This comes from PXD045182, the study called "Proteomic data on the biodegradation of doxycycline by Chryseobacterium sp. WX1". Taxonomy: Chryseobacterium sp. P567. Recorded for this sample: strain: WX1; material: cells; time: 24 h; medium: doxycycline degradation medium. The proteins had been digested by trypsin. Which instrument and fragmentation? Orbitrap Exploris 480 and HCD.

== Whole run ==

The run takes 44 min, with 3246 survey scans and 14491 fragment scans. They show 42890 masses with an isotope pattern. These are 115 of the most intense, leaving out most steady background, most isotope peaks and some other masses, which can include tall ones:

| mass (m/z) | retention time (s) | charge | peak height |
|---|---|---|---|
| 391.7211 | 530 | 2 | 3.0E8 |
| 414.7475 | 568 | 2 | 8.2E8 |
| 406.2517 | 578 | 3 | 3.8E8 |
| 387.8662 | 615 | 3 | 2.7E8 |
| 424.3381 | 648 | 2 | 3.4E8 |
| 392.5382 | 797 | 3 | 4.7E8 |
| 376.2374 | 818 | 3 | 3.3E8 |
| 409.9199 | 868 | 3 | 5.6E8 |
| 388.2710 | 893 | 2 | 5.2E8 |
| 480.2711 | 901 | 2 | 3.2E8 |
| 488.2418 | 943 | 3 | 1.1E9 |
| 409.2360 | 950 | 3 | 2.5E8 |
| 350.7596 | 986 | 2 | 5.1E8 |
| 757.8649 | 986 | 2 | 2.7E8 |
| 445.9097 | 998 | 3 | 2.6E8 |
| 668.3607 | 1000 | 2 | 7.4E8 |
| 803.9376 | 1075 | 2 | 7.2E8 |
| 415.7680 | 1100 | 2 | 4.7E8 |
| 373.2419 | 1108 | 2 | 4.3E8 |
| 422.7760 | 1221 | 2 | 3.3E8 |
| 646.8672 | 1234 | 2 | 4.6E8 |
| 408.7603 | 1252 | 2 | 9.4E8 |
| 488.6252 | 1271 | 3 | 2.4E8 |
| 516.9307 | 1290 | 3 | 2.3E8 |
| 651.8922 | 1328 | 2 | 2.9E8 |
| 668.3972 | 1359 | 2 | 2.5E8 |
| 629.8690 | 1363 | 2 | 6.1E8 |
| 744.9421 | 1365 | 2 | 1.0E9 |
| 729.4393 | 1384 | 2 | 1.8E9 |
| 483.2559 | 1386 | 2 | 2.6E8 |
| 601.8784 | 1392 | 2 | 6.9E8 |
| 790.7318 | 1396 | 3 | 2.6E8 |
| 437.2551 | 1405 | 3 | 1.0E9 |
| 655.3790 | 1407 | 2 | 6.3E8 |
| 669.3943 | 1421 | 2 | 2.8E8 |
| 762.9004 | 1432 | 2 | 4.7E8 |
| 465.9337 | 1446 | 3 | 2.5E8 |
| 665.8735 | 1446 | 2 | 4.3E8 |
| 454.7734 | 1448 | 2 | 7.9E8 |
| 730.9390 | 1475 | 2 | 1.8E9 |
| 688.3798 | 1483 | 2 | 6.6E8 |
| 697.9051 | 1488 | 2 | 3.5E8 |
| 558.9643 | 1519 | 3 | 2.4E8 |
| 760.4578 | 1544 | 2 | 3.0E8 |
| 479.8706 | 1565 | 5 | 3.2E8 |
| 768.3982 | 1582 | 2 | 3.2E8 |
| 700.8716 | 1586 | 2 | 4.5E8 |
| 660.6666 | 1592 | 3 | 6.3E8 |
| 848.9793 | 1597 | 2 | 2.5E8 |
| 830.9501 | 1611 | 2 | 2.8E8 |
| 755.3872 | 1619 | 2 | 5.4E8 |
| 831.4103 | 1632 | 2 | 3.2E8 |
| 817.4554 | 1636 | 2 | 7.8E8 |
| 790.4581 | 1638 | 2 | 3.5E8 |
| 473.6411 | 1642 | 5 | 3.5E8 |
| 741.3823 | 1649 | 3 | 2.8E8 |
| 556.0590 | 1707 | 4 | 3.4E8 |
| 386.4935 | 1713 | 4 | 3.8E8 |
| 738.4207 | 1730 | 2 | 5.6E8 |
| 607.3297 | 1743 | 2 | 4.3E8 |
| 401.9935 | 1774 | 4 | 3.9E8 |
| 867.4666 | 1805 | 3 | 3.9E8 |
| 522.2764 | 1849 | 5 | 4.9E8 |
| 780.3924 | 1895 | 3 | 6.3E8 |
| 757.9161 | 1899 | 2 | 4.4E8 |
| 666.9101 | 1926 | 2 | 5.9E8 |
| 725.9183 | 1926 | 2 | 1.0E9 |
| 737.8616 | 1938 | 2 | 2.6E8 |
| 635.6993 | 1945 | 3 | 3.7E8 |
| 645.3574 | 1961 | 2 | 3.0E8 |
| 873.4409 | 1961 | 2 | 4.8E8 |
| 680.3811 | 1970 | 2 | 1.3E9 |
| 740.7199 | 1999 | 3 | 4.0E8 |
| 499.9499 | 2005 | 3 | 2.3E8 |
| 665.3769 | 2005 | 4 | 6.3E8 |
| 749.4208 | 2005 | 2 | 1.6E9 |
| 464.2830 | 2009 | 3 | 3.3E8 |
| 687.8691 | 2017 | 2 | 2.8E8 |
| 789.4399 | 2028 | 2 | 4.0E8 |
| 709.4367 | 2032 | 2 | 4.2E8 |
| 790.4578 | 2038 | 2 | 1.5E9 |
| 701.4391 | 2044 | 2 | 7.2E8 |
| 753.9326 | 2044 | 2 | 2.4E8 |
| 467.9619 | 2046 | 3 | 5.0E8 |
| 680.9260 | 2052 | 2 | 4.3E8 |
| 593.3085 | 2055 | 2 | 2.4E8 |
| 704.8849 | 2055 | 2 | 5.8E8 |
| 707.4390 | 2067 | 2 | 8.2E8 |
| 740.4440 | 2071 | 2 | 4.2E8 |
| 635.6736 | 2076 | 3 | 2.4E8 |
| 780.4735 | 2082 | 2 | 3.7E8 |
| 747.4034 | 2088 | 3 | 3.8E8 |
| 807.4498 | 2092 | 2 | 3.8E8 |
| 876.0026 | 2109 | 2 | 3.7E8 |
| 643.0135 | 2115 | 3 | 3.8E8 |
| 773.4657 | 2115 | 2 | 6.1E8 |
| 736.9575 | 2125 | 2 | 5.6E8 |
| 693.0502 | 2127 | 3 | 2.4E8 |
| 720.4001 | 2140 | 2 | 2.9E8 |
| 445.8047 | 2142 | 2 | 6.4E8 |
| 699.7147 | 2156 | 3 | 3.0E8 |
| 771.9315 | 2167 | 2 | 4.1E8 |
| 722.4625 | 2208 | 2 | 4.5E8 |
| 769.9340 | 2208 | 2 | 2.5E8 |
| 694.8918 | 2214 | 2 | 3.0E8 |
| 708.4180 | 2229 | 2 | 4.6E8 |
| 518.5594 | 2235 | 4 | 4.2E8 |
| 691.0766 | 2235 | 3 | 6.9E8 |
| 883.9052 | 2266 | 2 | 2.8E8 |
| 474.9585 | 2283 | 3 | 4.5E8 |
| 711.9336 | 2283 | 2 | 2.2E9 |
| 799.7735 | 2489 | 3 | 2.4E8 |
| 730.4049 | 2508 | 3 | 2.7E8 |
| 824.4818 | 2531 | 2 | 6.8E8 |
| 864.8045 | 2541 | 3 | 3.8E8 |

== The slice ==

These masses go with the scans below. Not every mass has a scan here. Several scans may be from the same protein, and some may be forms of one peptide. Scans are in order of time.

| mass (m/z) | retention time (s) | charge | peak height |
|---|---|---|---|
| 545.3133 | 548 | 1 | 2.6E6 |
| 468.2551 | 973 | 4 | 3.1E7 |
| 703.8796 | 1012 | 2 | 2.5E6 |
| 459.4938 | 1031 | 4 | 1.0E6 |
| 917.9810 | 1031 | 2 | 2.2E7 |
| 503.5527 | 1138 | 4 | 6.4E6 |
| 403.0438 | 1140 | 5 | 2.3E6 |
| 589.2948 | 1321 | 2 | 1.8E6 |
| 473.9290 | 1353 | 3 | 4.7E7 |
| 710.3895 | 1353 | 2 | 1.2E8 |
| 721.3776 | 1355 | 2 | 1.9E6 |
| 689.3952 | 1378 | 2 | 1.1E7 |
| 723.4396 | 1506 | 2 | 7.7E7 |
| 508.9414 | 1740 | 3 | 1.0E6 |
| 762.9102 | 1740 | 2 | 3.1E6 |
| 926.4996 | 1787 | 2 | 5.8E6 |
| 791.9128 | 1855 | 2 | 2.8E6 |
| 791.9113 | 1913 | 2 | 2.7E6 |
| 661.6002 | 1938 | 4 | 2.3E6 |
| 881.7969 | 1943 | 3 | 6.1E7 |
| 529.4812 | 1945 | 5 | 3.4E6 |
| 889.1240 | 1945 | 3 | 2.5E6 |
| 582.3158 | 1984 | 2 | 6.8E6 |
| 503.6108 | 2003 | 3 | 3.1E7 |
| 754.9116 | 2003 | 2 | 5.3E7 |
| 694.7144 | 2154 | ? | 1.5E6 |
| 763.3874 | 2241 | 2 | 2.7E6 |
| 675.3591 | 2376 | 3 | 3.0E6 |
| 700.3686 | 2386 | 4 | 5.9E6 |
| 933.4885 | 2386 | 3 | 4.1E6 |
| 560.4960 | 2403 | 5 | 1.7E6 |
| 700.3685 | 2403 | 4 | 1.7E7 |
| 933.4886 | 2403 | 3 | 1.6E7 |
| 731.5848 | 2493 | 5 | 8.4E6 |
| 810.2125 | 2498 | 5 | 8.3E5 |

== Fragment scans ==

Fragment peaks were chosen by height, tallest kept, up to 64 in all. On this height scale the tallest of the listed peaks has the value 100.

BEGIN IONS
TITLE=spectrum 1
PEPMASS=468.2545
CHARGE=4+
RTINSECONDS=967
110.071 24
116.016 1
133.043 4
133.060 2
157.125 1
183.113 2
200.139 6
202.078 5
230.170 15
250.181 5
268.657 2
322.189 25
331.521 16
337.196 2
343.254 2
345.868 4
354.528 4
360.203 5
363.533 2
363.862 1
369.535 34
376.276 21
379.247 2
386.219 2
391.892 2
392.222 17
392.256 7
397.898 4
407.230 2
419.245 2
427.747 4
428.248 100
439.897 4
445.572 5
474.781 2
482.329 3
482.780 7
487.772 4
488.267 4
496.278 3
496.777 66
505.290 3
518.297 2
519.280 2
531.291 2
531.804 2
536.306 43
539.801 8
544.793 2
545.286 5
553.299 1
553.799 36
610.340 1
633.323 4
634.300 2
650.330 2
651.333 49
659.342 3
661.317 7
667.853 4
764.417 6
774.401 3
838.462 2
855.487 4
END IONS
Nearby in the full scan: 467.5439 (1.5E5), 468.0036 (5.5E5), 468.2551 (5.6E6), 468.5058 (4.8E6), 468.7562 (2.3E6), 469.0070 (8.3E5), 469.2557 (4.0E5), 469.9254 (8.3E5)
Candidates, best first: {"[TMT6plex]-LRPGSDHNIDC[Carbamidomethyl]K[TMT6plex]": "99%"}
Protein: Alkylphosphonate utilization protein (EG352_20080, A0AAD0YVL2, Chryseobacterium indologenes)
What each peak is:
Imm-H 110.071
Imm-C(cam) 133.043
cleaved tag 230.170
b2^2+ 250.181
y2^2+ 268.657
b7^3+ 331.521
b1 343.254
b8^3+ 369.535
y1 376.276
b9^3+ 407.230
b6-H2O^2+ 419.245
b6^2+ 428.248
b10^3+ 445.572
b2-NH3 482.329
b7-H2O^2+ 487.772
b7-NH3^2+ 488.267
b7^2+ 496.777
y2-H2O 518.297
y2-NH3 519.280
y2 536.306
b8-H2O^2+ 544.793
b8-NH3^2+ 545.286
b8^2+ 553.799
b9^2+ 610.340
y3-H2O 633.323
y3-NH3 634.300
y3 651.333
b10-NH3^2+ 659.342
b10^2+ 667.853
y4 764.417
b6-NH3 838.462
b6 855.487

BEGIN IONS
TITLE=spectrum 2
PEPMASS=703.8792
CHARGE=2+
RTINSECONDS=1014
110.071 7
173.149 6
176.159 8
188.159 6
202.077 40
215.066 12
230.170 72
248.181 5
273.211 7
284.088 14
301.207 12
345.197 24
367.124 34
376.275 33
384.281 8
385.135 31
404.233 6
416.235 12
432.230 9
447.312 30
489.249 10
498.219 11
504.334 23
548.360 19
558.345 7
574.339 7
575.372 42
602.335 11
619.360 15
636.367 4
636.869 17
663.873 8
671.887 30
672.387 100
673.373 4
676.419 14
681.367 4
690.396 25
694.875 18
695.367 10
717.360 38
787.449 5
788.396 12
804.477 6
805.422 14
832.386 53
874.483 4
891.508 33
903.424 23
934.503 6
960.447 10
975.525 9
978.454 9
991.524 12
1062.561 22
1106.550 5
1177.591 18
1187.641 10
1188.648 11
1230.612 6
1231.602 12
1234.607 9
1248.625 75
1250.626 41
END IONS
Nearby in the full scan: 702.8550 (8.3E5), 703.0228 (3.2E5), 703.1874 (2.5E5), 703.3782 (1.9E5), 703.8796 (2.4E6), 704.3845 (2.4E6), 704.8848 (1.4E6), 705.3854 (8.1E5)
Candidates, best first: {"[TMT6plex]-KEDDDAQK[TMT6plex]": "55%", "K[TMT6plex]EDDDAQK[TMT6plex]": "15%"}
The fragments leave the site open.
Protein: RNA-binding transcriptional accessory protein (EG352_05060, A0AAD0YU47, Chryseobacterium indologenes), if the peptide is right
What each peak is for the leading candidate:
cleaved tag 230.170
y1 376.275
y2 504.334
y3-NH3 558.345
a3 574.339
y3 575.372
b3 602.335
y4-H2O 672.387
y4-NH3 673.373
y4 690.396
precursor-H2O^2+ 694.875
precursor-NH3^2+ 695.367
b4 717.360
y5-NH3 788.396
y5 805.422
b5 832.386
b6 903.424

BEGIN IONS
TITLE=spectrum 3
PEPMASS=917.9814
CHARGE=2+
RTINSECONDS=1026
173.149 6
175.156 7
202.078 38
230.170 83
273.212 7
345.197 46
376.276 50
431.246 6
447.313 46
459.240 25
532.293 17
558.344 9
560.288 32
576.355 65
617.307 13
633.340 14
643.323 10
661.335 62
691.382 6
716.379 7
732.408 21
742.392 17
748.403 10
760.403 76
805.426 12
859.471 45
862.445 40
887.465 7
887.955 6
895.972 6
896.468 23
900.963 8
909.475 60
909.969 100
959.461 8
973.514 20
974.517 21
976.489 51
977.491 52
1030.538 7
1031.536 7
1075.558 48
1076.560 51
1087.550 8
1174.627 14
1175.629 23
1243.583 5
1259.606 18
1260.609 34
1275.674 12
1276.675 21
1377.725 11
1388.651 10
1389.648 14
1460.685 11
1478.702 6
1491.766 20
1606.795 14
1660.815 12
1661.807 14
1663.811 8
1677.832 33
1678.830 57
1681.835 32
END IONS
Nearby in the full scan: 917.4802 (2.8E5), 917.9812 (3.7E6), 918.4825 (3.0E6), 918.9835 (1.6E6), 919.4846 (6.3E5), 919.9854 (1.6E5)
Candidates, best first: {"[TMT6plex]-DNTTVVNGGGDEAK[TMT6plex]": "99%"}
Protein: Chaperonin GroEL (groL, A0A411DKB4, Chryseobacterium indologenes)
What each peak is:
cleaved tag 230.170
b1 345.197
y1 376.276
a2 431.246
y2 447.313
b2 459.240
a3 532.293
y3-H2O 558.344
b3 560.288
y3 576.355
a4 633.340
b4-H2O 643.323
b4 661.335
y4 691.382
a5 732.408
b5-H2O 742.392
y5 748.403
b5 760.403
y6 805.426
b6 859.471
y7 862.445
precursor-NH3^2+ 909.475
precursor-NH3^2+ isotope 909.969
y8-NH3 959.461
b7 973.514
b7 isotope 974.517
y8 976.489
y8 isotope 977.491
b8 1030.538
b8 isotope 1031.536
y9 1075.558
y9 isotope 1076.560
b9 1087.550
y10 1174.627
b11 1259.606
y11 1275.674
b12 1388.651
b12 isotope 1389.648

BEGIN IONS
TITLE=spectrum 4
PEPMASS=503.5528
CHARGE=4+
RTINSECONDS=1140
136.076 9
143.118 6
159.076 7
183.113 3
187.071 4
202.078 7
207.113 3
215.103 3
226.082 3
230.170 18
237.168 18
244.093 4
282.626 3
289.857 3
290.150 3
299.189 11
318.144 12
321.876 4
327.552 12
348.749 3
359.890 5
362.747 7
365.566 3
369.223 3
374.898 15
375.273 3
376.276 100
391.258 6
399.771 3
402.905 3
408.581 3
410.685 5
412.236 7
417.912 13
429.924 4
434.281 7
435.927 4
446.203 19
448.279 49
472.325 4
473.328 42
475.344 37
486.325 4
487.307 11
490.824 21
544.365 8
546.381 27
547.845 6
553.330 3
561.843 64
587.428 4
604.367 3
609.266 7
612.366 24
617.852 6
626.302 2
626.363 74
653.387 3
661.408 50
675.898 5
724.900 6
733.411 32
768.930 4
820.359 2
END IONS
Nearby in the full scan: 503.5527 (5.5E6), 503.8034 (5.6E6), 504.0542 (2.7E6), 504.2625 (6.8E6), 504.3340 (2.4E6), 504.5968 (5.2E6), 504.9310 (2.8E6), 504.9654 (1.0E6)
Candidates, best first: {"[TMT6plex]-K[TMT6plex]HGNINEVDAVK[TMT6plex]": "99%"}
Protein: Type VI secretion system contractile sheath protein TssC (AOB46_20800, A0A0N0IU16, Chryseobacterium indologenes)
What each peak is:
DA-CO internal 159.076
DA internal 187.071
VD internal 215.103
NE-H2O internal 226.082
cleaved tag 230.170
NE internal 244.093
b4^3+ 299.189
b2^2+ 362.747
b6^3+ 374.898
y1 376.276
b3^2+ 391.258
b7^3+ 417.912
b4^2+ 448.279
y2 475.344
y3 546.381
b6-NH3^2+ 553.330
b6^2+ 561.843
b1 587.428
b7-NH3^2+ 617.852
b7^2+ 626.363
y4 661.408
b8^2+ 675.898
b9-NH3^2+ 724.900
b9^2+ 733.411
b10^2+ 768.930

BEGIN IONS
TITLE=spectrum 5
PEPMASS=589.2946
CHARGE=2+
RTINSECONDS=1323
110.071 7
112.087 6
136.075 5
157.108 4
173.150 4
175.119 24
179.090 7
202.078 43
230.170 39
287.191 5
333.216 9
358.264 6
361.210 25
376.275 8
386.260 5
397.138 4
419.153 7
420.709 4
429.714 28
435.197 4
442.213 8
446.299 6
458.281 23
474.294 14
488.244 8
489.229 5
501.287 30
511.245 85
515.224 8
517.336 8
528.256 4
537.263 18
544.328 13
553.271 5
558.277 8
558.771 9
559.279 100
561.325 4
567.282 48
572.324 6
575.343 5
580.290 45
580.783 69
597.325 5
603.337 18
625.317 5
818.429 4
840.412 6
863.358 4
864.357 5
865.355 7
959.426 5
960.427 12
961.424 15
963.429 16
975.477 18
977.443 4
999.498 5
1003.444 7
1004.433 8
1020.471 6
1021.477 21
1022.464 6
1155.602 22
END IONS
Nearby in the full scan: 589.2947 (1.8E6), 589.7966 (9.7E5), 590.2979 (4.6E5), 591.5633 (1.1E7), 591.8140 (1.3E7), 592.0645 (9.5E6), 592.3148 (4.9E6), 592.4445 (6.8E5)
Candidates, best first: {"[TMT6plex]-MLETNYR with a sodium ion in place of a proton (+21.982 Da); the site is not settled": "65%"}
Protein: Type VI secretion system contractile sheath protein TssC (AOB46_20800, A0A0N0IU16, Chryseobacterium indologenes), if the peptide is right
What each peak is:
Imm-R-NH3 112.087
Imm-Y 136.075
y1-H2O 157.108
y1 175.119
cleaved tag 230.170
a1 333.216
b1 361.210
y3-NH3 435.197
a2 446.299
b2 474.294
y4 553.271
precursor-H2O^2+ 580.290
precursor-NH3^2+ 580.783
a3 597.325
b3 625.317
b5 840.412

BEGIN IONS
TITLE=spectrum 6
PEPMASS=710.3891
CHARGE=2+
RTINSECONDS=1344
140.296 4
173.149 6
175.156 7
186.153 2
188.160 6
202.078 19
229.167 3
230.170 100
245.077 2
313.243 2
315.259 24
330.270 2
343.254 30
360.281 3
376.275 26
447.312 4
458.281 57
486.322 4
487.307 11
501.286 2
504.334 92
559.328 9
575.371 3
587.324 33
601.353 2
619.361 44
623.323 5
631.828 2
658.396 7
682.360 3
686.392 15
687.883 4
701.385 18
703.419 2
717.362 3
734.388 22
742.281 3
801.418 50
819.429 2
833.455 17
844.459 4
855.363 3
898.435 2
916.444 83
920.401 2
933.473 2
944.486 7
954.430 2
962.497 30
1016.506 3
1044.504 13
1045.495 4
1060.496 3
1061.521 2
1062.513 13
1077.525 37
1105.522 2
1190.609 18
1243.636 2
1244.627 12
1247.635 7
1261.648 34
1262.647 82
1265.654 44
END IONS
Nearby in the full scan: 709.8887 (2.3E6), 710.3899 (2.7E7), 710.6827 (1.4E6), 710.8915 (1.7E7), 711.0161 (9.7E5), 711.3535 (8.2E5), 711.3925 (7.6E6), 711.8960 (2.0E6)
Candidates, best first: {"[TMT6plex]-IDEVDDQK[TMT6plex]": "99%"}
Protein: SRPBCC family protein (EU348_03550, A0A411DIT5, Chryseobacterium indologenes)
What each peak is:
cleaved tag 230.170
DE internal 245.077
a1 315.259
b1 343.254
y1 376.275
b2 458.281
y2-H2O 486.322
y2-NH3 487.307
y2 504.334
a3 559.328
b3 587.324
y3-H2O 601.353
y3 619.361
a4 658.396
b4 686.392
precursor-H2O^2+ 701.385
y4-NH3 717.362
y4 734.388
b5 801.418
y5 833.455
b6-H2O 898.435
b6 916.444
y6-H2O 944.486
y6 962.497
a7 1016.506
b7 1044.504
y7-NH3 1060.496
y7 1077.525

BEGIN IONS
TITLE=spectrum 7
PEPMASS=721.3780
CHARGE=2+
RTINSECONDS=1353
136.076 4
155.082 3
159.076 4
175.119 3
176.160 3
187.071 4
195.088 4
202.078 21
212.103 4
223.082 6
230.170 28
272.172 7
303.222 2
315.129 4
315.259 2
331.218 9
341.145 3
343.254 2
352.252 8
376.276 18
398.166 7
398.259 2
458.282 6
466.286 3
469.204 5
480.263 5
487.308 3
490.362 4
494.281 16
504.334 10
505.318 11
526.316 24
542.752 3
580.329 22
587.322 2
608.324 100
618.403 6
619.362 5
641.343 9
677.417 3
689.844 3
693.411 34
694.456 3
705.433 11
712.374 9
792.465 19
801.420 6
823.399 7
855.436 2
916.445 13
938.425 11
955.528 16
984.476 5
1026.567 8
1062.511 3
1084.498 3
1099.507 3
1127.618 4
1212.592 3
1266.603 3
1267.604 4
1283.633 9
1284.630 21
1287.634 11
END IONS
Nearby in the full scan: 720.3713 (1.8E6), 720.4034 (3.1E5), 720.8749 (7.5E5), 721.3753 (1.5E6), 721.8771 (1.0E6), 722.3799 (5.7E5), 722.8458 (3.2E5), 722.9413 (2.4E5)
Candidates, best first: {"[TMT6plex]-IDEVDDQK[TMT6plex] with a sodium ion in place of a proton (+21.982 Da); the site is not settled": "40%"}
Protein: SRPBCC family protein (EU348_03550, A0A411DIT5, Chryseobacterium indologenes), if the peptide is right
What each peak is:
cleaved tag 230.170
a1 315.259
b1 343.254
y1 376.276
b2 458.282
y2-NH3 487.308
y2 504.334
b3 587.322
y3 641.343
precursor-H2O^2+ 712.374
b5 801.420
y5 855.436
b6 938.425
y6 984.476
y7 1099.507

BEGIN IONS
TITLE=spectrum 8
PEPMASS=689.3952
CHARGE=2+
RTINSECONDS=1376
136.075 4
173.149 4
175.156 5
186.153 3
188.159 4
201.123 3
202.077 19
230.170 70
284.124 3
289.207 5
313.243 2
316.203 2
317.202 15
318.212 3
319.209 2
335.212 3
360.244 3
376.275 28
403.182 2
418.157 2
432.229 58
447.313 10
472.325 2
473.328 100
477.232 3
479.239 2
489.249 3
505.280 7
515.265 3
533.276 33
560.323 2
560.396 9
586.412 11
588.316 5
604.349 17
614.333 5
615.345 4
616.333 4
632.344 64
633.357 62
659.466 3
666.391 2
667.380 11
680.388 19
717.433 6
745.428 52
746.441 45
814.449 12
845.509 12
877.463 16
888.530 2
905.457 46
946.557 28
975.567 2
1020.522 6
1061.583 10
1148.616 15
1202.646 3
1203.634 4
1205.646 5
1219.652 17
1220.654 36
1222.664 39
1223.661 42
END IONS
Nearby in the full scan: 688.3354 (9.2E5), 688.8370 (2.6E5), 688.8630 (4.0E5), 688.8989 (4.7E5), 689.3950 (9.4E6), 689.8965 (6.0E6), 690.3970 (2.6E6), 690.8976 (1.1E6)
Candidates, best first: {"[TMT6plex]-SDTVLC[Carbamidomethyl]PK[TMT6plex]": "50%", "[TMT6plex]-SDTVIC[Carbamidomethyl]PK[TMT6plex]": "50%"}
The I/L forms fit the peaks equally well.
Protein: Alkylphosphonate utilization protein (EG352_20080, A0AAD0YVL2, Chryseobacterium indologenes)
What each peak is for the leading candidate:
TV internal 201.123
cleaved tag 230.170
a1 289.207
b1 317.202
y1 376.275
b2 432.229
y2 473.328
a3 505.280
b3-H2O 515.265
b3 533.276
a4 604.349
b4-H2O 614.333
y3-H2O 615.345
y3-NH3 616.333
b4 632.344
y3 633.357
precursor-H2O^2+ 680.388
a5 717.433
b5 745.428
y4 746.441
y5 845.509
a6 877.463
b6 905.457
y6 946.557
y7 1061.583

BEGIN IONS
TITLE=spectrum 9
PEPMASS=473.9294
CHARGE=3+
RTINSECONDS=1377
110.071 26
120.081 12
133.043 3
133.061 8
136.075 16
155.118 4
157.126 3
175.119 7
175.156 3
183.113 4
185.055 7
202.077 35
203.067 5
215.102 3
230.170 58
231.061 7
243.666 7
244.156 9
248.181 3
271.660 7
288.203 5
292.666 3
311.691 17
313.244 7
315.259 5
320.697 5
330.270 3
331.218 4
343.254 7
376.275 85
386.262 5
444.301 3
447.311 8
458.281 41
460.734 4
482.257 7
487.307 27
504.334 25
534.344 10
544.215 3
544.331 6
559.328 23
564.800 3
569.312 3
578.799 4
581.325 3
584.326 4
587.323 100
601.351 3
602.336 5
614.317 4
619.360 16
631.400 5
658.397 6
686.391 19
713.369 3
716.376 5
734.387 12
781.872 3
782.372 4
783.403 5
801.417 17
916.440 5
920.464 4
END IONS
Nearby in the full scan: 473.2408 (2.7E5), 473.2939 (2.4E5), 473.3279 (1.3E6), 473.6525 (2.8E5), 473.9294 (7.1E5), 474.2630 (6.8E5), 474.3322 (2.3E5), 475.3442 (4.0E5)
Same neutral mass as scan 6, at another charge. Recurring here: that scan's b3, b4, b5, b6, y1, y2, y3 and y4.
Candidates, best first: {"[TMT6plex]-IDEVDDQK[TMT6plex]": "99%"}
Protein: SRPBCC family protein (EU348_03550, A0A411DIT5, Chryseobacterium indologenes)
What each peak is:
DD-CO internal 203.067
VD internal 215.102
cleaved tag 230.170
DD internal 231.061
y2-NH3^2+ 244.156
a1 315.259
b1 343.254
y1 376.275
b2 458.281
y2-NH3 487.307
y2 504.334
a3 559.328
b3-H2O 569.312
b3 587.323
y3-H2O 601.351
y3-NH3 602.336
y3 619.360
a4 658.397
b4 686.391
y4-H2O 716.376
y4 734.387
b5-H2O 783.403
b5 801.417
b6 916.440

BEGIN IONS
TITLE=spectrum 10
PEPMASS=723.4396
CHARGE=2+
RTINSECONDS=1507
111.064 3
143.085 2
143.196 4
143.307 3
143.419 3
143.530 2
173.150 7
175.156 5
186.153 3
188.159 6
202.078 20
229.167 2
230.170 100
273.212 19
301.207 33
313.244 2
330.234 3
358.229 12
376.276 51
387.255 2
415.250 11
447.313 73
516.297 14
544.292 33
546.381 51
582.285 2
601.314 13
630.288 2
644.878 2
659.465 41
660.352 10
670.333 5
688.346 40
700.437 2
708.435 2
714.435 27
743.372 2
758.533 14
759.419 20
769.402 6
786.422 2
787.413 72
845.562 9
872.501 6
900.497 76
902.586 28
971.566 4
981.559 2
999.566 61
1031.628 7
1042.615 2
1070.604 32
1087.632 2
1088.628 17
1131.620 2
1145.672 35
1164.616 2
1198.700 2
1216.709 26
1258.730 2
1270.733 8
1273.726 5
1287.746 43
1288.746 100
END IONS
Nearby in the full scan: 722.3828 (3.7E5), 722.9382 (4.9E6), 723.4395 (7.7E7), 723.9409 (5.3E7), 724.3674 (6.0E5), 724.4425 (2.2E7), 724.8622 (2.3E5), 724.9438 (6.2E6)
Candidates, best first: {"[TMT6plex]-AGGEGSVIVAK[TMT6plex]": "99%"}
Protein: Chaperonin GroEL (groL, A0A411DKB4, Chryseobacterium indologenes)
What each peak is:
cleaved tag 230.170
a1 273.212
b1 301.207
a2 330.234
b2 358.229
y1 376.276
a3 387.255
b3 415.250
y2 447.313
a4 516.297
b4 544.292
y3 546.381
b5 601.314
y4 659.465
a6 660.352
b6-H2O 670.333
b6 688.346
precursor-H2O^2+ 714.435
y5 758.533
a7 759.419
b7-H2O 769.402
b7 787.413
y6 845.562
a8 872.501
b8 900.497
y7 902.586
a9 971.566
b9-H2O 981.559
b9 999.566
y8 1031.628
a10 1042.615
b10 1070.604
y10 1145.672

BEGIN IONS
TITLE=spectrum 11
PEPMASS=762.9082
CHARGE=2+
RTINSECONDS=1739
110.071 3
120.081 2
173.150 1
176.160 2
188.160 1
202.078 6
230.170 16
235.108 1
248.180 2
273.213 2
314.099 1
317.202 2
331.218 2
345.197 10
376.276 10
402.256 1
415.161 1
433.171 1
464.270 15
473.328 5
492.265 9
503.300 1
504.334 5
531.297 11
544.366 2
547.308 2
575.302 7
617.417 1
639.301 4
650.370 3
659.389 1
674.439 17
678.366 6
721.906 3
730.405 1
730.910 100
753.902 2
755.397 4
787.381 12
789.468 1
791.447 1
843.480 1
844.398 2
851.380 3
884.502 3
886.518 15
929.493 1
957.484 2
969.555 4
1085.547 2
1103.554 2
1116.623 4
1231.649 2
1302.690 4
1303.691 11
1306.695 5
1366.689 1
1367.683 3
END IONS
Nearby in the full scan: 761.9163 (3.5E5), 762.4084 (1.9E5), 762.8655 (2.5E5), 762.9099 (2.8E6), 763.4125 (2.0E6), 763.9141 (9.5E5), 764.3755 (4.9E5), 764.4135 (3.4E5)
Candidates, best first: {"[TMT6plex]-DFM[Oxidation]PDGLQK[TMT6plex]": "99%"}
Protein: SRPBCC family protein (EU348_03550, A0A411DIT5, Chryseobacterium indologenes)
What each peak is:
Imm-F 120.081
cleaved tag 230.170
a1 317.202
b1 345.197
y1 376.276
a2 464.270
b2 492.265
y2 504.334
b3-CH4SO 575.302
y3 617.417
b3 639.301
y4 674.439
precursor-CH4SO^2+ 730.910
precursor-H2O^2+ 753.902
b5-CH4SO 787.381
y5 789.468
b6-CH4SO 844.398
b5 851.380
y6 886.518
b7-CH4SO 957.484
y7-CH4SO 969.555
b8-CH4SO 1085.547
y8-CH4SO 1116.623

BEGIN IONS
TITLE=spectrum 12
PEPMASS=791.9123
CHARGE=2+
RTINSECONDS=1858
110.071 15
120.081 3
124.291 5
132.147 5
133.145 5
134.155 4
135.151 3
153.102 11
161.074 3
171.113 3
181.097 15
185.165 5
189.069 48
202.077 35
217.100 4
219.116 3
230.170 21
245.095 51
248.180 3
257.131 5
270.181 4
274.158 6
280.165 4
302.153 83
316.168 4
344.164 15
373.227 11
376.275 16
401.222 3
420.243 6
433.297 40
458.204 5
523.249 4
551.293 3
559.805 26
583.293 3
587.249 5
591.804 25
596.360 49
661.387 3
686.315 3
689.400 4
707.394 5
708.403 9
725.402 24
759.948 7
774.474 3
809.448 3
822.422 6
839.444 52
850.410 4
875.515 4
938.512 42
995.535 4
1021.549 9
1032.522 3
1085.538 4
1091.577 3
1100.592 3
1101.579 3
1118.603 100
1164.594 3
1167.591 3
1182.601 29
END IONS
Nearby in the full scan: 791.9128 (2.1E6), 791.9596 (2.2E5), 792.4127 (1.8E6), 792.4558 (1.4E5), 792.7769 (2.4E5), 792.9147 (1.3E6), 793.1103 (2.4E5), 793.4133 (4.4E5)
Candidates, best first: {"MGLVPM[Oxidation]VNEYGK[TMT6plex]": "99%"}
Protein: Type VI secretion system contractile sheath protein TssC (AOB46_20800, A0A0N0IU16, Chryseobacterium indologenes)
What each peak is:
a2 161.074
GL internal 171.113
b2 189.069
PM[Oxidation]-CO internal 217.100
cleaved tag 230.170
PM[Oxidation] internal 245.095
GLV internal 270.181
a3 274.158
b3 302.153
VPM[Oxidation] internal 344.164
a4 373.227
y1 376.275
b4 401.222
y2 433.297
PM[Oxidation]VN internal 458.204
y8-CH4SO^2+ 559.805
y8-NH3^2+ 583.293
PM[Oxidation]VNE internal 587.249
y8^2+ 591.804
y3 596.360
y4-H2O 707.394
y4 725.402
y5-NH3 822.422
y5 839.444
y6 938.512
y7-CH4SO 1021.549
y8-CH4SO 1118.603
y8-H2O 1164.594
y8 1182.601

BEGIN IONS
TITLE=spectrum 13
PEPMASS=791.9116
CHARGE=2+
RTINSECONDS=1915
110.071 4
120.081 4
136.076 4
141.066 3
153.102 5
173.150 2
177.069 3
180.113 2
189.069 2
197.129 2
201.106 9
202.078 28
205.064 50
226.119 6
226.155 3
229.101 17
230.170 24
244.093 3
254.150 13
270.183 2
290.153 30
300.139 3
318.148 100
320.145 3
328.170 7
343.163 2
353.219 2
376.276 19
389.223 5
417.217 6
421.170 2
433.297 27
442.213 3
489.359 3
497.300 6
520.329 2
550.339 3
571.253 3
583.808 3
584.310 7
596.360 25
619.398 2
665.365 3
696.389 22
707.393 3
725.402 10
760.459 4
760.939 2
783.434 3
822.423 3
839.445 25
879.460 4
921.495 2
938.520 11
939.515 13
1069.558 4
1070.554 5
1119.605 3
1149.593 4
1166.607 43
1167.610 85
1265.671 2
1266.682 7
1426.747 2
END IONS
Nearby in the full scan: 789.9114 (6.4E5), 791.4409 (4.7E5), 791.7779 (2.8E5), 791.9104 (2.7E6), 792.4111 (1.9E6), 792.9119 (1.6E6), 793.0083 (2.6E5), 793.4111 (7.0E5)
The same precursor as scan 12. A modification may sit on another residue here, which would move the fragments between the two sites. Recurring here: scan 12's y1, y2, y3, y4, y5 and y6.
Candidates, best first: {"M[Oxidation]GLVPMVNEYGK[TMT6plex]": "99%"}
Protein: Type VI secretion system contractile sheath protein TssC (AOB46_20800, A0A0N0IU16, Chryseobacterium indologenes)
What each peak is:
Imm-Y 136.076
b2-CH4SO 141.066
a2 177.069
VP internal 197.129
PM-CO internal 201.106
b2 205.064
PM internal 229.101
cleaved tag 230.170
NE internal 244.093
b3-CH4SO 254.150
GLV internal 270.183
a3 290.153
b3-H2O 300.139
b3 318.148
VPM internal 328.170
VNE internal 343.163
b4-CH4SO 353.219
y1 376.276
a4 389.223
b4 417.217
y2 433.297
PMVN internal 442.213
PMVNE internal 571.253
y8^2+ 583.808
y3 596.360
y4-H2O 707.393
y4 725.402
y5-NH3 822.423
y5 839.445
y6-NH3 921.495
y6 938.520
y7 1069.558
y7 isotope 1070.554
y8 1166.607
y9 1265.671

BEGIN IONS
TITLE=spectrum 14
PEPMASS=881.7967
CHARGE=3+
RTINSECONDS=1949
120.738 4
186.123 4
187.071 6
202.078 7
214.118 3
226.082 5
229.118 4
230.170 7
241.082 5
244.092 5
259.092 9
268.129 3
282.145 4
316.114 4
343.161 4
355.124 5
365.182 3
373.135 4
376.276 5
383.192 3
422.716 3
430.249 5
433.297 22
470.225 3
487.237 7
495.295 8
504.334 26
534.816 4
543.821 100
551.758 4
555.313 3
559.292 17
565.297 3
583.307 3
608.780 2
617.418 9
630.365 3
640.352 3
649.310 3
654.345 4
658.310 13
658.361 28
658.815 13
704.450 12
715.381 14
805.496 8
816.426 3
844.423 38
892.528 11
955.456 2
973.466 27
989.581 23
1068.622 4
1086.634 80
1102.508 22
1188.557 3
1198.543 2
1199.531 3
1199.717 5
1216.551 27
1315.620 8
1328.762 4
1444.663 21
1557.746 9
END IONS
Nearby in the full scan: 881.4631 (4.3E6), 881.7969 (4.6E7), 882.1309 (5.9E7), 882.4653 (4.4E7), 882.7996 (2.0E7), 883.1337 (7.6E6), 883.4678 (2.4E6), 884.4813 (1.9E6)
Candidates, best first: {"[TMT6plex]-AEEVGEEENVELPPSTSLAGK[TMT6plex]": "99%"}
Protein: Type VI secretion system contractile sheath protein TssC (AOB46_20800, A0A0N0IU16, Chryseobacterium indologenes)
What each peak is:
NV-CO internal 186.123
GE internal 187.071
NV internal 214.118
EN-H2O internal 226.082
EV internal 229.118
cleaved tag 230.170
EE-H2O internal 241.082
EN internal 244.092
EE internal 259.092
PPS internal 282.145
GEE internal 316.114
ENV internal 343.161
EEN-H2O internal 355.124
EEN internal 373.135
y1 376.276
PPST internal 383.192
b2 430.249
y2 433.297
PPSTS internal 470.225
y8^2+ 495.295
y3 504.334
y9-H2O^2+ 534.816
y9^2+ 543.821
b3 559.292
PPSTSL internal 583.307
y4 617.418
a4 630.365
b4-H2O 640.352
b4 658.361
y5 704.450
b5 715.381
y6 805.496
a6 816.426
b6 844.423
y7 892.528
b7-H2O 955.456
b7 973.466
y8 989.581
y9-H2O 1068.622
y9 1086.634
b8 1102.508
a9 1188.557
b9-H2O 1198.543
b9-NH3 1199.531
y10 1199.717
b9 1216.551
b10 1315.620
y11 1328.762
b11 1444.663
b12 1557.746

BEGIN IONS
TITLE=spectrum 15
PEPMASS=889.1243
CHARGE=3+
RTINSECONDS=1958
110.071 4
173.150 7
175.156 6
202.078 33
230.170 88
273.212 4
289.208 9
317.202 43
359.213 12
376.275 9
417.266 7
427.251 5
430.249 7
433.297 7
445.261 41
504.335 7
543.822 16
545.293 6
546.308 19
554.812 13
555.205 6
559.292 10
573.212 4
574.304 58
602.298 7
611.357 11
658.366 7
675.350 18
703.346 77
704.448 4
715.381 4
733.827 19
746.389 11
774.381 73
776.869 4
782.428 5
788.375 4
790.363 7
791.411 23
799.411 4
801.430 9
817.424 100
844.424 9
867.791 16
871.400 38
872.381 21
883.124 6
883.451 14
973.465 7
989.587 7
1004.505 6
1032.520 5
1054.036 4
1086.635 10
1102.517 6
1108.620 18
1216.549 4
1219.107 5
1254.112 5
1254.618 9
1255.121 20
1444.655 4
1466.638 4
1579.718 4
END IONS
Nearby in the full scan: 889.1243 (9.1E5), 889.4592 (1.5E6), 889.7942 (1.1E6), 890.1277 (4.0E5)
Against scan 14, this peptide measures about 21.98 Da heavier. Recurring here: scan 14's b9, y1, y2, y3, y5, y8, y9 and y9^2+. Shifted by that mass: scan 14's b11 to 1466.638, b12 to 1579.718.
Candidates, best first: {"[TMT6plex]-AEEVGEEENVELPPSTSLAGK[TMT6plex], carrying a sodium ion in place of a proton (+21.982 Da) at an undetermined site": "90%"}
Protein: Type VI secretion system contractile sheath protein TssC (AOB46_20800, A0A0N0IU16, Chryseobacterium indologenes)
What each peak is:
cleaved tag 230.170
a1 273.212
y1 376.275
b2 430.249
y2 433.297
y3 504.335
y9^2+ 543.822
b3 559.292
b4 658.366
y5 704.448
b5 715.381
y13^2+ 782.428
b6 844.424
precursor-H2O^3+ 883.124
precursor-NH3^3+ 883.451
b7 973.465
y8 989.587
y17^2+ 1004.505
y18^2+ 1054.036
y9 1086.635
b8 1102.517
b9 1216.549
b11 1466.638
b12 1579.718

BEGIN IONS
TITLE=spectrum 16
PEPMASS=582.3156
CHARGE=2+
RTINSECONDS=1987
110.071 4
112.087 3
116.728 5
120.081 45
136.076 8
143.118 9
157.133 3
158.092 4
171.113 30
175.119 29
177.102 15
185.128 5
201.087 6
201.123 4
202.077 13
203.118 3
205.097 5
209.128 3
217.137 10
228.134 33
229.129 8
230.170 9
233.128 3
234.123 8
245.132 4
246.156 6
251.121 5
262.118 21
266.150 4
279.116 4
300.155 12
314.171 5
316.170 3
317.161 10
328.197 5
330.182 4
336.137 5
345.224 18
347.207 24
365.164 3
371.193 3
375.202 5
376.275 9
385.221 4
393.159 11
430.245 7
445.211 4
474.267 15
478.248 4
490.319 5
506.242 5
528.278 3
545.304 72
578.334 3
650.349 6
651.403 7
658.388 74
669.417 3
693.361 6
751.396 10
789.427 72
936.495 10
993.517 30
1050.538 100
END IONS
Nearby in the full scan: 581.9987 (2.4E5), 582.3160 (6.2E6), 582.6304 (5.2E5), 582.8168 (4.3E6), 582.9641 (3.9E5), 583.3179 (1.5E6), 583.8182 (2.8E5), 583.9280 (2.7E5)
Candidates, best first: {"IGGFMIAEVAR": "99%"}
Protein: M42 family peptidase (EU348_21195, A0A411DT69, Chryseobacterium indologenes)
What each peak is:
Imm-R-NH3 112.087
Imm-F 120.081
a2 143.118
IA-CO internal 157.133
y1-NH3 158.092
b2 171.113
y1 175.119
GF-CO internal 177.102
IA internal 185.128
AE internal 201.087
GF internal 205.097
MI-CO internal 217.137
b3 228.134
y2-NH3 229.129
MI internal 245.132
y2 246.156
FM-CO internal 251.121
GGF internal 262.118
FM internal 279.116
AEV internal 300.155
IAE internal 314.171
MIA internal 316.170
y3-NH3 328.197
GFM internal 336.137
y3 345.224
a4 347.207
AEVA internal 371.193
b4 375.202
GGFM internal 393.159
MIAE internal 445.211
y4 474.267
a5 478.248
b5 506.242
y5-NH3 528.278
y5 545.304
y6 658.388
y7 789.427
y8 936.495
y9 993.517
y10 1050.538

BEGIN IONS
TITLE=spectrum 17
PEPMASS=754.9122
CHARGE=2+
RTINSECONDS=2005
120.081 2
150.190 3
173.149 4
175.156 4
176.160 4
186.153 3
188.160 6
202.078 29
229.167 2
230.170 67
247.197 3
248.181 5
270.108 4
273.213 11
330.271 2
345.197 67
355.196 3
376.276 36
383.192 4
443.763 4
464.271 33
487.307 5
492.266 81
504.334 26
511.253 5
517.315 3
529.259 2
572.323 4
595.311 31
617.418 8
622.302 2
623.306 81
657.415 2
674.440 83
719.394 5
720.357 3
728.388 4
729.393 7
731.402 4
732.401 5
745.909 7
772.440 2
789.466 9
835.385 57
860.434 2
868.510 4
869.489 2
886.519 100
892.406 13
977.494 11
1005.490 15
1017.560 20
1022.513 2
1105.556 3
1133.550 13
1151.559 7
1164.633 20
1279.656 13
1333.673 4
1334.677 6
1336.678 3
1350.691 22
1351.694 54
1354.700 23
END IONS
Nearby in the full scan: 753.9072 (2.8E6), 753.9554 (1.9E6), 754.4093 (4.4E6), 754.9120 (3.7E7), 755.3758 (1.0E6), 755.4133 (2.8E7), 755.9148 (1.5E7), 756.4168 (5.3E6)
Against scan 11, this peptide measures about 15.99 Da lighter. The peaks in common include scan 11's b1, b2, y1, y2, y3, y4, y5 and y6. Moved by the same mass: that scan's b3 to 623.306, b5 to 835.385.
Candidates, best first: {"[TMT6plex]-DFMPDGLQK[TMT6plex]": "99%"}
Protein: SRPBCC family protein (EU348_03550, A0A411DIT5, Chryseobacterium indologenes)
What each peak is:
Imm-F 120.081
cleaved tag 230.170
PDG internal 270.108
b1 345.197
y1 376.276
PDGL internal 383.192
y6^2+ 443.763
a2 464.271
y2-NH3 487.307
b2 492.266
y2 504.334
PDGLQ internal 511.253
a3 595.311
y3 617.418
b3 623.306
y4-NH3 657.415
y4 674.440
b4 720.357
precursor-H2O^2+ 745.909
y5-NH3 772.440
y5 789.466
b5 835.385
y6-H2O 868.510
y6-NH3 869.489
y6 886.519
b6 892.406
a7 977.494
b7 1005.490
y7 1017.560
a8 1105.556
b8 1133.550
y8 1164.633

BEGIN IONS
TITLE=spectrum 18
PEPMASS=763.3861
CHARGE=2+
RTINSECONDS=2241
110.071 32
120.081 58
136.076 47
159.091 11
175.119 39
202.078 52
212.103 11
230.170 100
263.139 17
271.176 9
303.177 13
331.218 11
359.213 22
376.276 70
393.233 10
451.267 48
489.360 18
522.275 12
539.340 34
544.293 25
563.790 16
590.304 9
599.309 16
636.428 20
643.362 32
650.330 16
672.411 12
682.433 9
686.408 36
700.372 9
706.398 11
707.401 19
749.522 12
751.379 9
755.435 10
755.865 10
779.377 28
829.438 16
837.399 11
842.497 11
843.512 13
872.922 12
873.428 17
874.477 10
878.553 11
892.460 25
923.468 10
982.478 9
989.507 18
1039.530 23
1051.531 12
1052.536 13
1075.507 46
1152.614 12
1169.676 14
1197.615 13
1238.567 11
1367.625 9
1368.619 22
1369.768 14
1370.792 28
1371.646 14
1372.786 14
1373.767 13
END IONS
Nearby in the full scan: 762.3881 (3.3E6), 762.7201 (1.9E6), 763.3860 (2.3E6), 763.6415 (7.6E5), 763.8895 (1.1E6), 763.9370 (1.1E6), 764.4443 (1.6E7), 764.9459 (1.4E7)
Candidates, best first: {"[TMT6plex]-GQEVWMDYIR": "99%"}
Protein: M42 family peptidase (EU348_21195, A0A411DT69, Chryseobacterium indologenes)
What each peak is:
Imm-Y 136.076
Imm-W 159.091
y1 175.119
cleaved tag 230.170
y2-NH3 271.176
y3 451.267
b3 544.293
b4 643.362
b5 829.438
y7 982.478
b7 1075.507
b8 1238.567

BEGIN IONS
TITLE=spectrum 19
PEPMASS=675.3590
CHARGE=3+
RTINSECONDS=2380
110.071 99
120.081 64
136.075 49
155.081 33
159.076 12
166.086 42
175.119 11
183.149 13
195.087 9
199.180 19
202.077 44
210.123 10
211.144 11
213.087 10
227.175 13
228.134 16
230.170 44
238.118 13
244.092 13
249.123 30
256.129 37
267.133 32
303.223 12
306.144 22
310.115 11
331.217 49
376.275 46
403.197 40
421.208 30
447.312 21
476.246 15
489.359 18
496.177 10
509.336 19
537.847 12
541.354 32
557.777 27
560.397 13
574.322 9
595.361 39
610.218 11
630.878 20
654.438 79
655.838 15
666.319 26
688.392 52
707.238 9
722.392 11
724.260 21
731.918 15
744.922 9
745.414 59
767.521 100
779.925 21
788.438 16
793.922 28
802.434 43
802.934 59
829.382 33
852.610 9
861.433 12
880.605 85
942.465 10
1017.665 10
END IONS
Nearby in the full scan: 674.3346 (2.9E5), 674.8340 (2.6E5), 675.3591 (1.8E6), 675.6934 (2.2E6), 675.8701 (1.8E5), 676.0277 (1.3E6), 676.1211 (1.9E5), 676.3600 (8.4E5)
Candidates, best first: {"[TMT6plex]-TPLLLIHGDADNNPGTF": "99%"}
Protein: S9 family peptidase (EG352_01865, A0AAD0YU19, Chryseobacterium indologenes)
What each peak is:
Imm-H 110.071
Imm-F 120.081
PG internal 155.081
GT internal 159.076
y1 166.086
PL-CO internal 183.149
HG internal 195.087
LL-CO internal 199.180
PL internal 211.144
LL internal 227.175
cleaved tag 230.170
PGT-H2O internal 238.118
GDA internal 244.092
y2-H2O 249.123
PGT internal 256.129
y2 267.133
a1 303.223
y3-H2O 306.144
HGD internal 310.115
b1 331.217
y4-H2O 403.197
y4 421.208
b7^2+ 509.336
b8^2+ 537.847
b3 541.354
b9^2+ 595.361
b10^2+ 630.878
b4 654.438
b11^2+ 688.392
b12^2+ 745.414
b5 767.521
b13-NH3^2+ 793.922
b13^2+ 802.434
b13^2+ isotope 802.934
a6 852.610
b6 880.605
b7 1017.665

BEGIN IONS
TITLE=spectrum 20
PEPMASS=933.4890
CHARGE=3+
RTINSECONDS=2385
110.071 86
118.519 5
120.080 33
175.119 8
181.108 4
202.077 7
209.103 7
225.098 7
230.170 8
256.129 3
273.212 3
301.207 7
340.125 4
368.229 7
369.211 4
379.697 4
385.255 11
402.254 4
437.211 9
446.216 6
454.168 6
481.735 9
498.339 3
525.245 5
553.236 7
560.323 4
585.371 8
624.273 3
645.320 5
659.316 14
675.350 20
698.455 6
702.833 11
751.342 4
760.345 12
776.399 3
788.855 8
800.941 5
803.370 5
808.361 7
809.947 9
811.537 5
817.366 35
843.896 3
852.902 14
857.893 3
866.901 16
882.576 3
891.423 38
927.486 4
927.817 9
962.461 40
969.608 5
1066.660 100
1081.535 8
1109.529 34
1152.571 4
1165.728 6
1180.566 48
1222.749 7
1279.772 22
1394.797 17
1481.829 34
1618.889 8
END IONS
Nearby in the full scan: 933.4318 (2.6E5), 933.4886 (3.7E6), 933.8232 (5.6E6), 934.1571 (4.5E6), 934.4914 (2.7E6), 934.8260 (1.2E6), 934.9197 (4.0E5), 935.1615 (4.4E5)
Candidates, best first: {"[TMT6plex]-ATGTDTDAFAHSN[Deamidated]GGVPSALISLPLR": "99%"}
Protein: M42 family peptidase (EU348_21195, A0A411DT69, Chryseobacterium indologenes)
What each peak is:
Imm-H 110.071
Imm-F 120.080
y1 175.119
AH-CO internal 181.108
AH internal 209.103
HS internal 225.098
cleaved tag 230.170
PSA internal 256.129
a1 273.212
b1 301.207
HSN[Deamidated] internal 340.125
y3-NH3 368.229
PSAL internal 369.211
y3 385.255
b2 402.254
y4 498.339
b4 560.323
y5 585.371
b11^2+ 659.316
b5 675.350
y6 698.455
b12^2+ 702.833
b13-H2O^2+ 751.342
b13^2+ 760.345
b6 776.399
b14^2+ 788.855
y16-H2O^2+ 800.941
b15-H2O^2+ 808.361
y16^2+ 809.947
y7 811.537
b15^2+ 817.366
b16-H2O^2+ 857.893
b16^2+ 866.901
y8 882.576
b7 891.423
precursor-H2O^3+ 927.486
precursor-NH3^3+ 927.817
b8 962.461
y9 969.608
y10 1066.660
a9 1081.535
b9 1109.529
a10 1152.571
y11 1165.728
b10 1180.566
y12 1222.749
y13 1279.772
y14 1394.797
y15 1481.829
y16 1618.889

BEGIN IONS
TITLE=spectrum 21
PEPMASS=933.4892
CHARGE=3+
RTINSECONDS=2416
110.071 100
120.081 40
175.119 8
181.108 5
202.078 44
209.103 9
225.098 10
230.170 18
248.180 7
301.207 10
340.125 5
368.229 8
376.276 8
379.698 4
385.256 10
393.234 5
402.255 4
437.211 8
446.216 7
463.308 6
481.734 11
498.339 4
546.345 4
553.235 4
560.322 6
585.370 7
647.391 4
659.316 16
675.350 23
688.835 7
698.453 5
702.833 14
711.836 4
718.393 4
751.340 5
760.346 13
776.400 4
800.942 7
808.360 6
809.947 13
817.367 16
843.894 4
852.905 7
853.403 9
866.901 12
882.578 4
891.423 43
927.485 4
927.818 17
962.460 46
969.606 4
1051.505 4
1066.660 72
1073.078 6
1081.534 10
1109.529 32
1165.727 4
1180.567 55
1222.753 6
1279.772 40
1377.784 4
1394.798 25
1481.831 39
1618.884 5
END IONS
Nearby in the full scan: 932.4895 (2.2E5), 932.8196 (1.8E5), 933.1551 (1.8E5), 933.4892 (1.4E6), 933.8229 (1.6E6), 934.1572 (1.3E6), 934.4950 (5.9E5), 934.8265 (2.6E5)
Same precursor as scan 20. Recurring here: that scan's y10, y11, y12, y13, y14, y15, y16 and y16^2+.
Candidates, best first: {"[TMT6plex]-ATGTDTDAFAHSN[Deamidated]GGVPSALISLPLR": "99%"}
Protein: M42 family peptidase (EU348_21195, A0A411DT69, Chryseobacterium indologenes)
What each peak is:
Imm-H 110.071
Imm-F 120.081
y1 175.119
AH-CO internal 181.108
AH internal 209.103
HS internal 225.098
cleaved tag 230.170
b1 301.207
HSN[Deamidated] internal 340.125
y3-NH3 368.229
y3 385.256
b2 402.255
y4 498.339
b4 560.322
y5 585.370
b11^2+ 659.316
b5 675.350
y6 698.453
b12^2+ 702.833
b13-H2O^2+ 751.340
b13^2+ 760.346
b6 776.400
y16-H2O^2+ 800.942
b15-H2O^2+ 808.360
y16^2+ 809.947
b15^2+ 817.367
b16^2+ 866.901
y8 882.578
b7 891.423
precursor-H2O^3+ 927.485
precursor-NH3^3+ 927.818
b8 962.460
y9 969.606
y10 1066.660
a9 1081.534
b9 1109.529
y11 1165.727
b10 1180.567
y12 1222.753
y13 1279.772
y14 1394.798
y15 1481.831
y16 1618.884

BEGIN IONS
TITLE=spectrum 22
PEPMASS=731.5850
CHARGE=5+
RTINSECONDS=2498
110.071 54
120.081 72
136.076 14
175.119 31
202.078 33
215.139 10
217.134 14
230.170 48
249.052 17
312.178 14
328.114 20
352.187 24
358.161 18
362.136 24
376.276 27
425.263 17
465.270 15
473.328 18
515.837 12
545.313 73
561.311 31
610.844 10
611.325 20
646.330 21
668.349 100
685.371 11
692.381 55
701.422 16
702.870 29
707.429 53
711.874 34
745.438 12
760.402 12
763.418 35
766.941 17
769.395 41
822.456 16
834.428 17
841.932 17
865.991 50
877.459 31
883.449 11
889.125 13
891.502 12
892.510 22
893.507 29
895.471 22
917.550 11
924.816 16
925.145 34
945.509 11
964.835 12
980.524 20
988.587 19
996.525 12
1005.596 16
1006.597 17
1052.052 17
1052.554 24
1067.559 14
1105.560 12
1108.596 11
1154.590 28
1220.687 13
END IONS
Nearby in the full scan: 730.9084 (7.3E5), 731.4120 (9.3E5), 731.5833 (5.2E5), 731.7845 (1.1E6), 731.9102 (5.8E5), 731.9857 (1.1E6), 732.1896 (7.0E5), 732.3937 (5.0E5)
Candidates, best first: {"[TMT6plex]-VTDFANLDK[TMT6plex]PDDVVDLFHSANLTGGELHR": "99%"}
Protein: Type VI secretion system contractile sheath protein TssC (AOB46_20800, A0A0N0IU16, Chryseobacterium indologenes)
What each peak is:
Imm-H 110.071
Imm-F 120.081
y1 175.119
LT internal 215.139
cleaved tag 230.170
y2 312.178
PDD internal 328.114
y3 425.263
b3 545.313
y5 611.325
y12^2+ 646.330
y6 668.349
DK[TMT6plex]PD internal 685.371
b4 692.381
b5 763.418
y7 769.395
b6 877.459
y16^2+ 883.449
b12^2+ 895.471
b21^3+ 924.816
b21^3+ isotope 925.145
y9 996.525
b15^2+ 1052.052
b15^2+ isotope 1052.554
y10 1067.559
b16^2+ 1108.596
y11 1154.590

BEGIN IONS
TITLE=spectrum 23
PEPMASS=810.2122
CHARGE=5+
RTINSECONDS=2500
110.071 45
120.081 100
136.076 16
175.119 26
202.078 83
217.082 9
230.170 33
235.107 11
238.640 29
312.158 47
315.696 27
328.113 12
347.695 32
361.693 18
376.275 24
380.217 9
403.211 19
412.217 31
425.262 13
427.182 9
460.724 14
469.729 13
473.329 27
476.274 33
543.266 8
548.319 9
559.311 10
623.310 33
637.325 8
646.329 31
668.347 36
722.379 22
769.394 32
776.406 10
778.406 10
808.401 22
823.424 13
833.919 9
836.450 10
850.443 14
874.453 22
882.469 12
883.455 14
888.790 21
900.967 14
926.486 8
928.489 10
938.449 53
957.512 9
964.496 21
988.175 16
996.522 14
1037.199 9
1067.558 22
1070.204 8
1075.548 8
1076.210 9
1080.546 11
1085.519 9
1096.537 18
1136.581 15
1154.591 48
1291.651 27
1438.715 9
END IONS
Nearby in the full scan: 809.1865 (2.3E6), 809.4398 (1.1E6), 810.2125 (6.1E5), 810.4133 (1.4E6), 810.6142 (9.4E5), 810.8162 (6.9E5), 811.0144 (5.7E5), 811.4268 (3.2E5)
Compared with scan 22, this peptide measures about 393.14 Da heavier. The peaks in common include scan 22's y3, y6, y7, y9, y10, y11, y12^2+ and y16^2+. Moved by the same mass: that scan's b3 to 938.449 (b6 here), b4 to 1085.519 (b7 here).
Candidates, best first: {"[TMT6plex]-VM[Oxidation]M[Oxidation]VTDFANLDK[TMT6plex]PDDVVDLFHSANLTGGELHR": "99%"}
Protein: Type VI secretion system contractile sheath protein TssC (AOB46_20800, A0A0N0IU16, Chryseobacterium indologenes)
What each peak is:
Imm-H 110.071
Imm-F 120.081
y1 175.119
TD internal 217.082
cleaved tag 230.170
PDD internal 328.113
y3 425.262
PDDV internal 427.182
b2 476.274
b3-CH4SO 559.311
b3 623.310
y12-H2O^2+ 637.325
y12^2+ 646.329
y6 668.347
b4 722.379
y7 769.394
y14^2+ 776.406
b5 823.424
y15^2+ 833.919
y21^3+ 850.443
y16-H2O^2+ 874.453
y16^2+ 883.455
y22^3+ 888.790
y23^3+ 926.486
b12^2+ 928.489
b6 938.449
y24^3+ 964.496
y25^3+ 988.175
y9 996.522
y26^3+ 1037.199
y10 1067.558
y27^3+ 1075.548
b7 1085.519
y20^2+ 1096.537
y11-H2O 1136.581
y11 1154.591
y12 1291.651
y13 1438.715

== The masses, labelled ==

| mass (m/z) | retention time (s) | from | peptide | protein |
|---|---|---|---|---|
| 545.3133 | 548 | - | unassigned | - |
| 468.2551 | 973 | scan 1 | [TMT6plex]-LRPGSDHNIDC[Carbamidomethyl]K[TMT6plex] | Alkylphosphonate utilization protein (A0AAD0YVL2) |
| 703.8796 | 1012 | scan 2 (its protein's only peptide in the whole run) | [TMT6plex]-KEDDDAQK[TMT6plex] (uncertain) | RNA-binding transcriptional accessory protein (A0AAD0YU47), if the peptide is right (rests on one peptide) |
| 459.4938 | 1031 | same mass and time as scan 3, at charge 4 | [TMT6plex]-DNTTVVNGGGDEAK[TMT6plex] | groL |
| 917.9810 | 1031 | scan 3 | [TMT6plex]-DNTTVVNGGGDEAK[TMT6plex] | groL |
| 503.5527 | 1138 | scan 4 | [TMT6plex]-K[TMT6plex]HGNINEVDAVK[TMT6plex] | Type VI secretion system contractile sheath protein TssC (A0A0N0IU16) |
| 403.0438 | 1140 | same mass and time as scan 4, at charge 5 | [TMT6plex]-K[TMT6plex]HGNINEVDAVK[TMT6plex] | Type VI secretion system contractile sheath protein TssC (A0A0N0IU16) |
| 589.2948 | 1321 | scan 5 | [TMT6plex]-MLETNYR plus a sodium ion in place of a proton (+21.982 Da), site not determined (uncertain) | Type VI secretion system contractile sheath protein TssC (A0A0N0IU16), if the peptide is right |
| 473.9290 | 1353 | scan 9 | [TMT6plex]-IDEVDDQK[TMT6plex] | SRPBCC family protein (A0A411DIT5) |
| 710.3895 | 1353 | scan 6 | [TMT6plex]-IDEVDDQK[TMT6plex] | SRPBCC family protein (A0A411DIT5) |
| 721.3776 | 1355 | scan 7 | [TMT6plex]-IDEVDDQK[TMT6plex] plus a sodium ion in place of a proton (+21.982 Da), site not determined (only a guess) | SRPBCC family protein (A0A411DIT5), if the peptide is right |
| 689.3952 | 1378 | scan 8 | [TMT6plex]-SDTVLC[Carbamidomethyl]PK[TMT6plex] (I or L uncertain) | Alkylphosphonate utilization protein (A0AAD0YVL2) |
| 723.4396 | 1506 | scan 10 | [TMT6plex]-AGGEGSVIVAK[TMT6plex] | groL |
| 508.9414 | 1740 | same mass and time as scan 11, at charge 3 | [TMT6plex]-DFM[Oxidation]PDGLQK[TMT6plex] | SRPBCC family protein (A0A411DIT5) |
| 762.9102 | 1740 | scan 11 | [TMT6plex]-DFM[Oxidation]PDGLQK[TMT6plex] | SRPBCC family protein (A0A411DIT5) |
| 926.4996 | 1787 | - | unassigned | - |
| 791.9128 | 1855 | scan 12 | MGLVPM[Oxidation]VNEYGK[TMT6plex] | Type VI secretion system contractile sheath protein TssC (A0A0N0IU16) |
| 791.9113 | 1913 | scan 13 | M[Oxidation]GLVPMVNEYGK[TMT6plex] | Type VI secretion system contractile sheath protein TssC (A0A0N0IU16) |
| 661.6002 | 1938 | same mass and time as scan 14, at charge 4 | [TMT6plex]-AEEVGEEENVELPPSTSLAGK[TMT6plex] | Type VI secretion system contractile sheath protein TssC (A0A0N0IU16) |
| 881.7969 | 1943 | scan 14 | [TMT6plex]-AEEVGEEENVELPPSTSLAGK[TMT6plex] | Type VI secretion system contractile sheath protein TssC (A0A0N0IU16) |
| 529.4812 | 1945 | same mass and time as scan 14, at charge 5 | [TMT6plex]-AEEVGEEENVELPPSTSLAGK[TMT6plex] | Type VI secretion system contractile sheath protein TssC (A0A0N0IU16) |
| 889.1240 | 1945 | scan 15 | [TMT6plex]-AEEVGEEENVELPPSTSLAGK[TMT6plex] with a sodium ion in place of a proton (+21.982 Da); the site is not settled | Type VI secretion system contractile sheath protein TssC (A0A0N0IU16) |
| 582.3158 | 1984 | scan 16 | IGGFMIAEVAR | M42 family peptidase (A0A411DT69) |
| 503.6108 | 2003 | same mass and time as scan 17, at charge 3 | [TMT6plex]-DFMPDGLQK[TMT6plex] | SRPBCC family protein (A0A411DIT5) |
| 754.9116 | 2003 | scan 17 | [TMT6plex]-DFMPDGLQK[TMT6plex] | SRPBCC family protein (A0A411DIT5) |
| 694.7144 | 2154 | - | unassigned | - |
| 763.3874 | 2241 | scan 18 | [TMT6plex]-GQEVWMDYIR | M42 family peptidase (A0A411DT69) |
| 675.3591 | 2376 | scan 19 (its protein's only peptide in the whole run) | [TMT6plex]-TPLLLIHGDADNNPGTF | S9 family peptidase (A0AAD0YU19) (rests on one peptide) |
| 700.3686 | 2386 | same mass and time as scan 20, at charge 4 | [TMT6plex]-ATGTDTDAFAHSN[Deamidated]GGVPSALISLPLR | M42 family peptidase (A0A411DT69) |
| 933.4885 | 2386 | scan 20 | [TMT6plex]-ATGTDTDAFAHSN[Deamidated]GGVPSALISLPLR | M42 family peptidase (A0A411DT69) |
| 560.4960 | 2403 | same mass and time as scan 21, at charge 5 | [TMT6plex]-ATGTDTDAFAHSN[Deamidated]GGVPSALISLPLR | M42 family peptidase (A0A411DT69) |
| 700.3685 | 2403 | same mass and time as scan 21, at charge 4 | [TMT6plex]-ATGTDTDAFAHSN[Deamidated]GGVPSALISLPLR | M42 family peptidase (A0A411DT69) |
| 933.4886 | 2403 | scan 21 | [TMT6plex]-ATGTDTDAFAHSN[Deamidated]GGVPSALISLPLR | M42 family peptidase (A0A411DT69) |
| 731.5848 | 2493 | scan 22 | [TMT6plex]-VTDFANLDK[TMT6plex]PDDVVDLFHSANLTGGELHR | Type VI secretion system contractile sheath protein TssC (A0A0N0IU16) |
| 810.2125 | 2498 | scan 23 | [TMT6plex]-VM[Oxidation]M[Oxidation]VTDFANLDK[TMT6plex]PDDVVDLFHSANLTGGELHR | Type VI secretion system contractile sheath protein TssC (A0A0N0IU16) |

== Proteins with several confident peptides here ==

- Scans 1 and 8: 2 peptides of Alkylphosphonate utilization protein (EG352_20080, A0AAD0YVL2, Chryseobacterium indologenes). These scans cover residues 2-9 and 86-97 of its 114 residues.
- Scans 3 and 10: 2 peptides of Chaperonin GroEL (groL, A0A411DKB4, Chryseobacterium indologenes). These scans cover residues 328-341 and 458-468 of its 541 residues.
- Scans 4, 12, 13, 14, 15, 22 and 23: 5 peptides of Type VI secretion system contractile sheath protein TssC (AOB46_20800, A0A0N0IU16, Chryseobacterium indologenes). These scans cover residues 211-242, 258-278, 292-303 and 317-328 of its 454 residues. Scan 5 may belong here too.
- Scans 6, 9, 11 and 17: 2 peptides of SRPBCC family protein (EU348_03550, A0A411DIT5, Chryseobacterium indologenes). These scans cover residues 29-37 and 59-66 of its 129 residues. Scan 7 may belong here too.
- Scans 16, 18, 20 and 21: 3 peptides of M42 family peptidase (EU348_21195, A0A411DT69, Chryseobacterium indologenes). These scans cover residues 27-36, 182-192 and 295-320 of its 357 residues.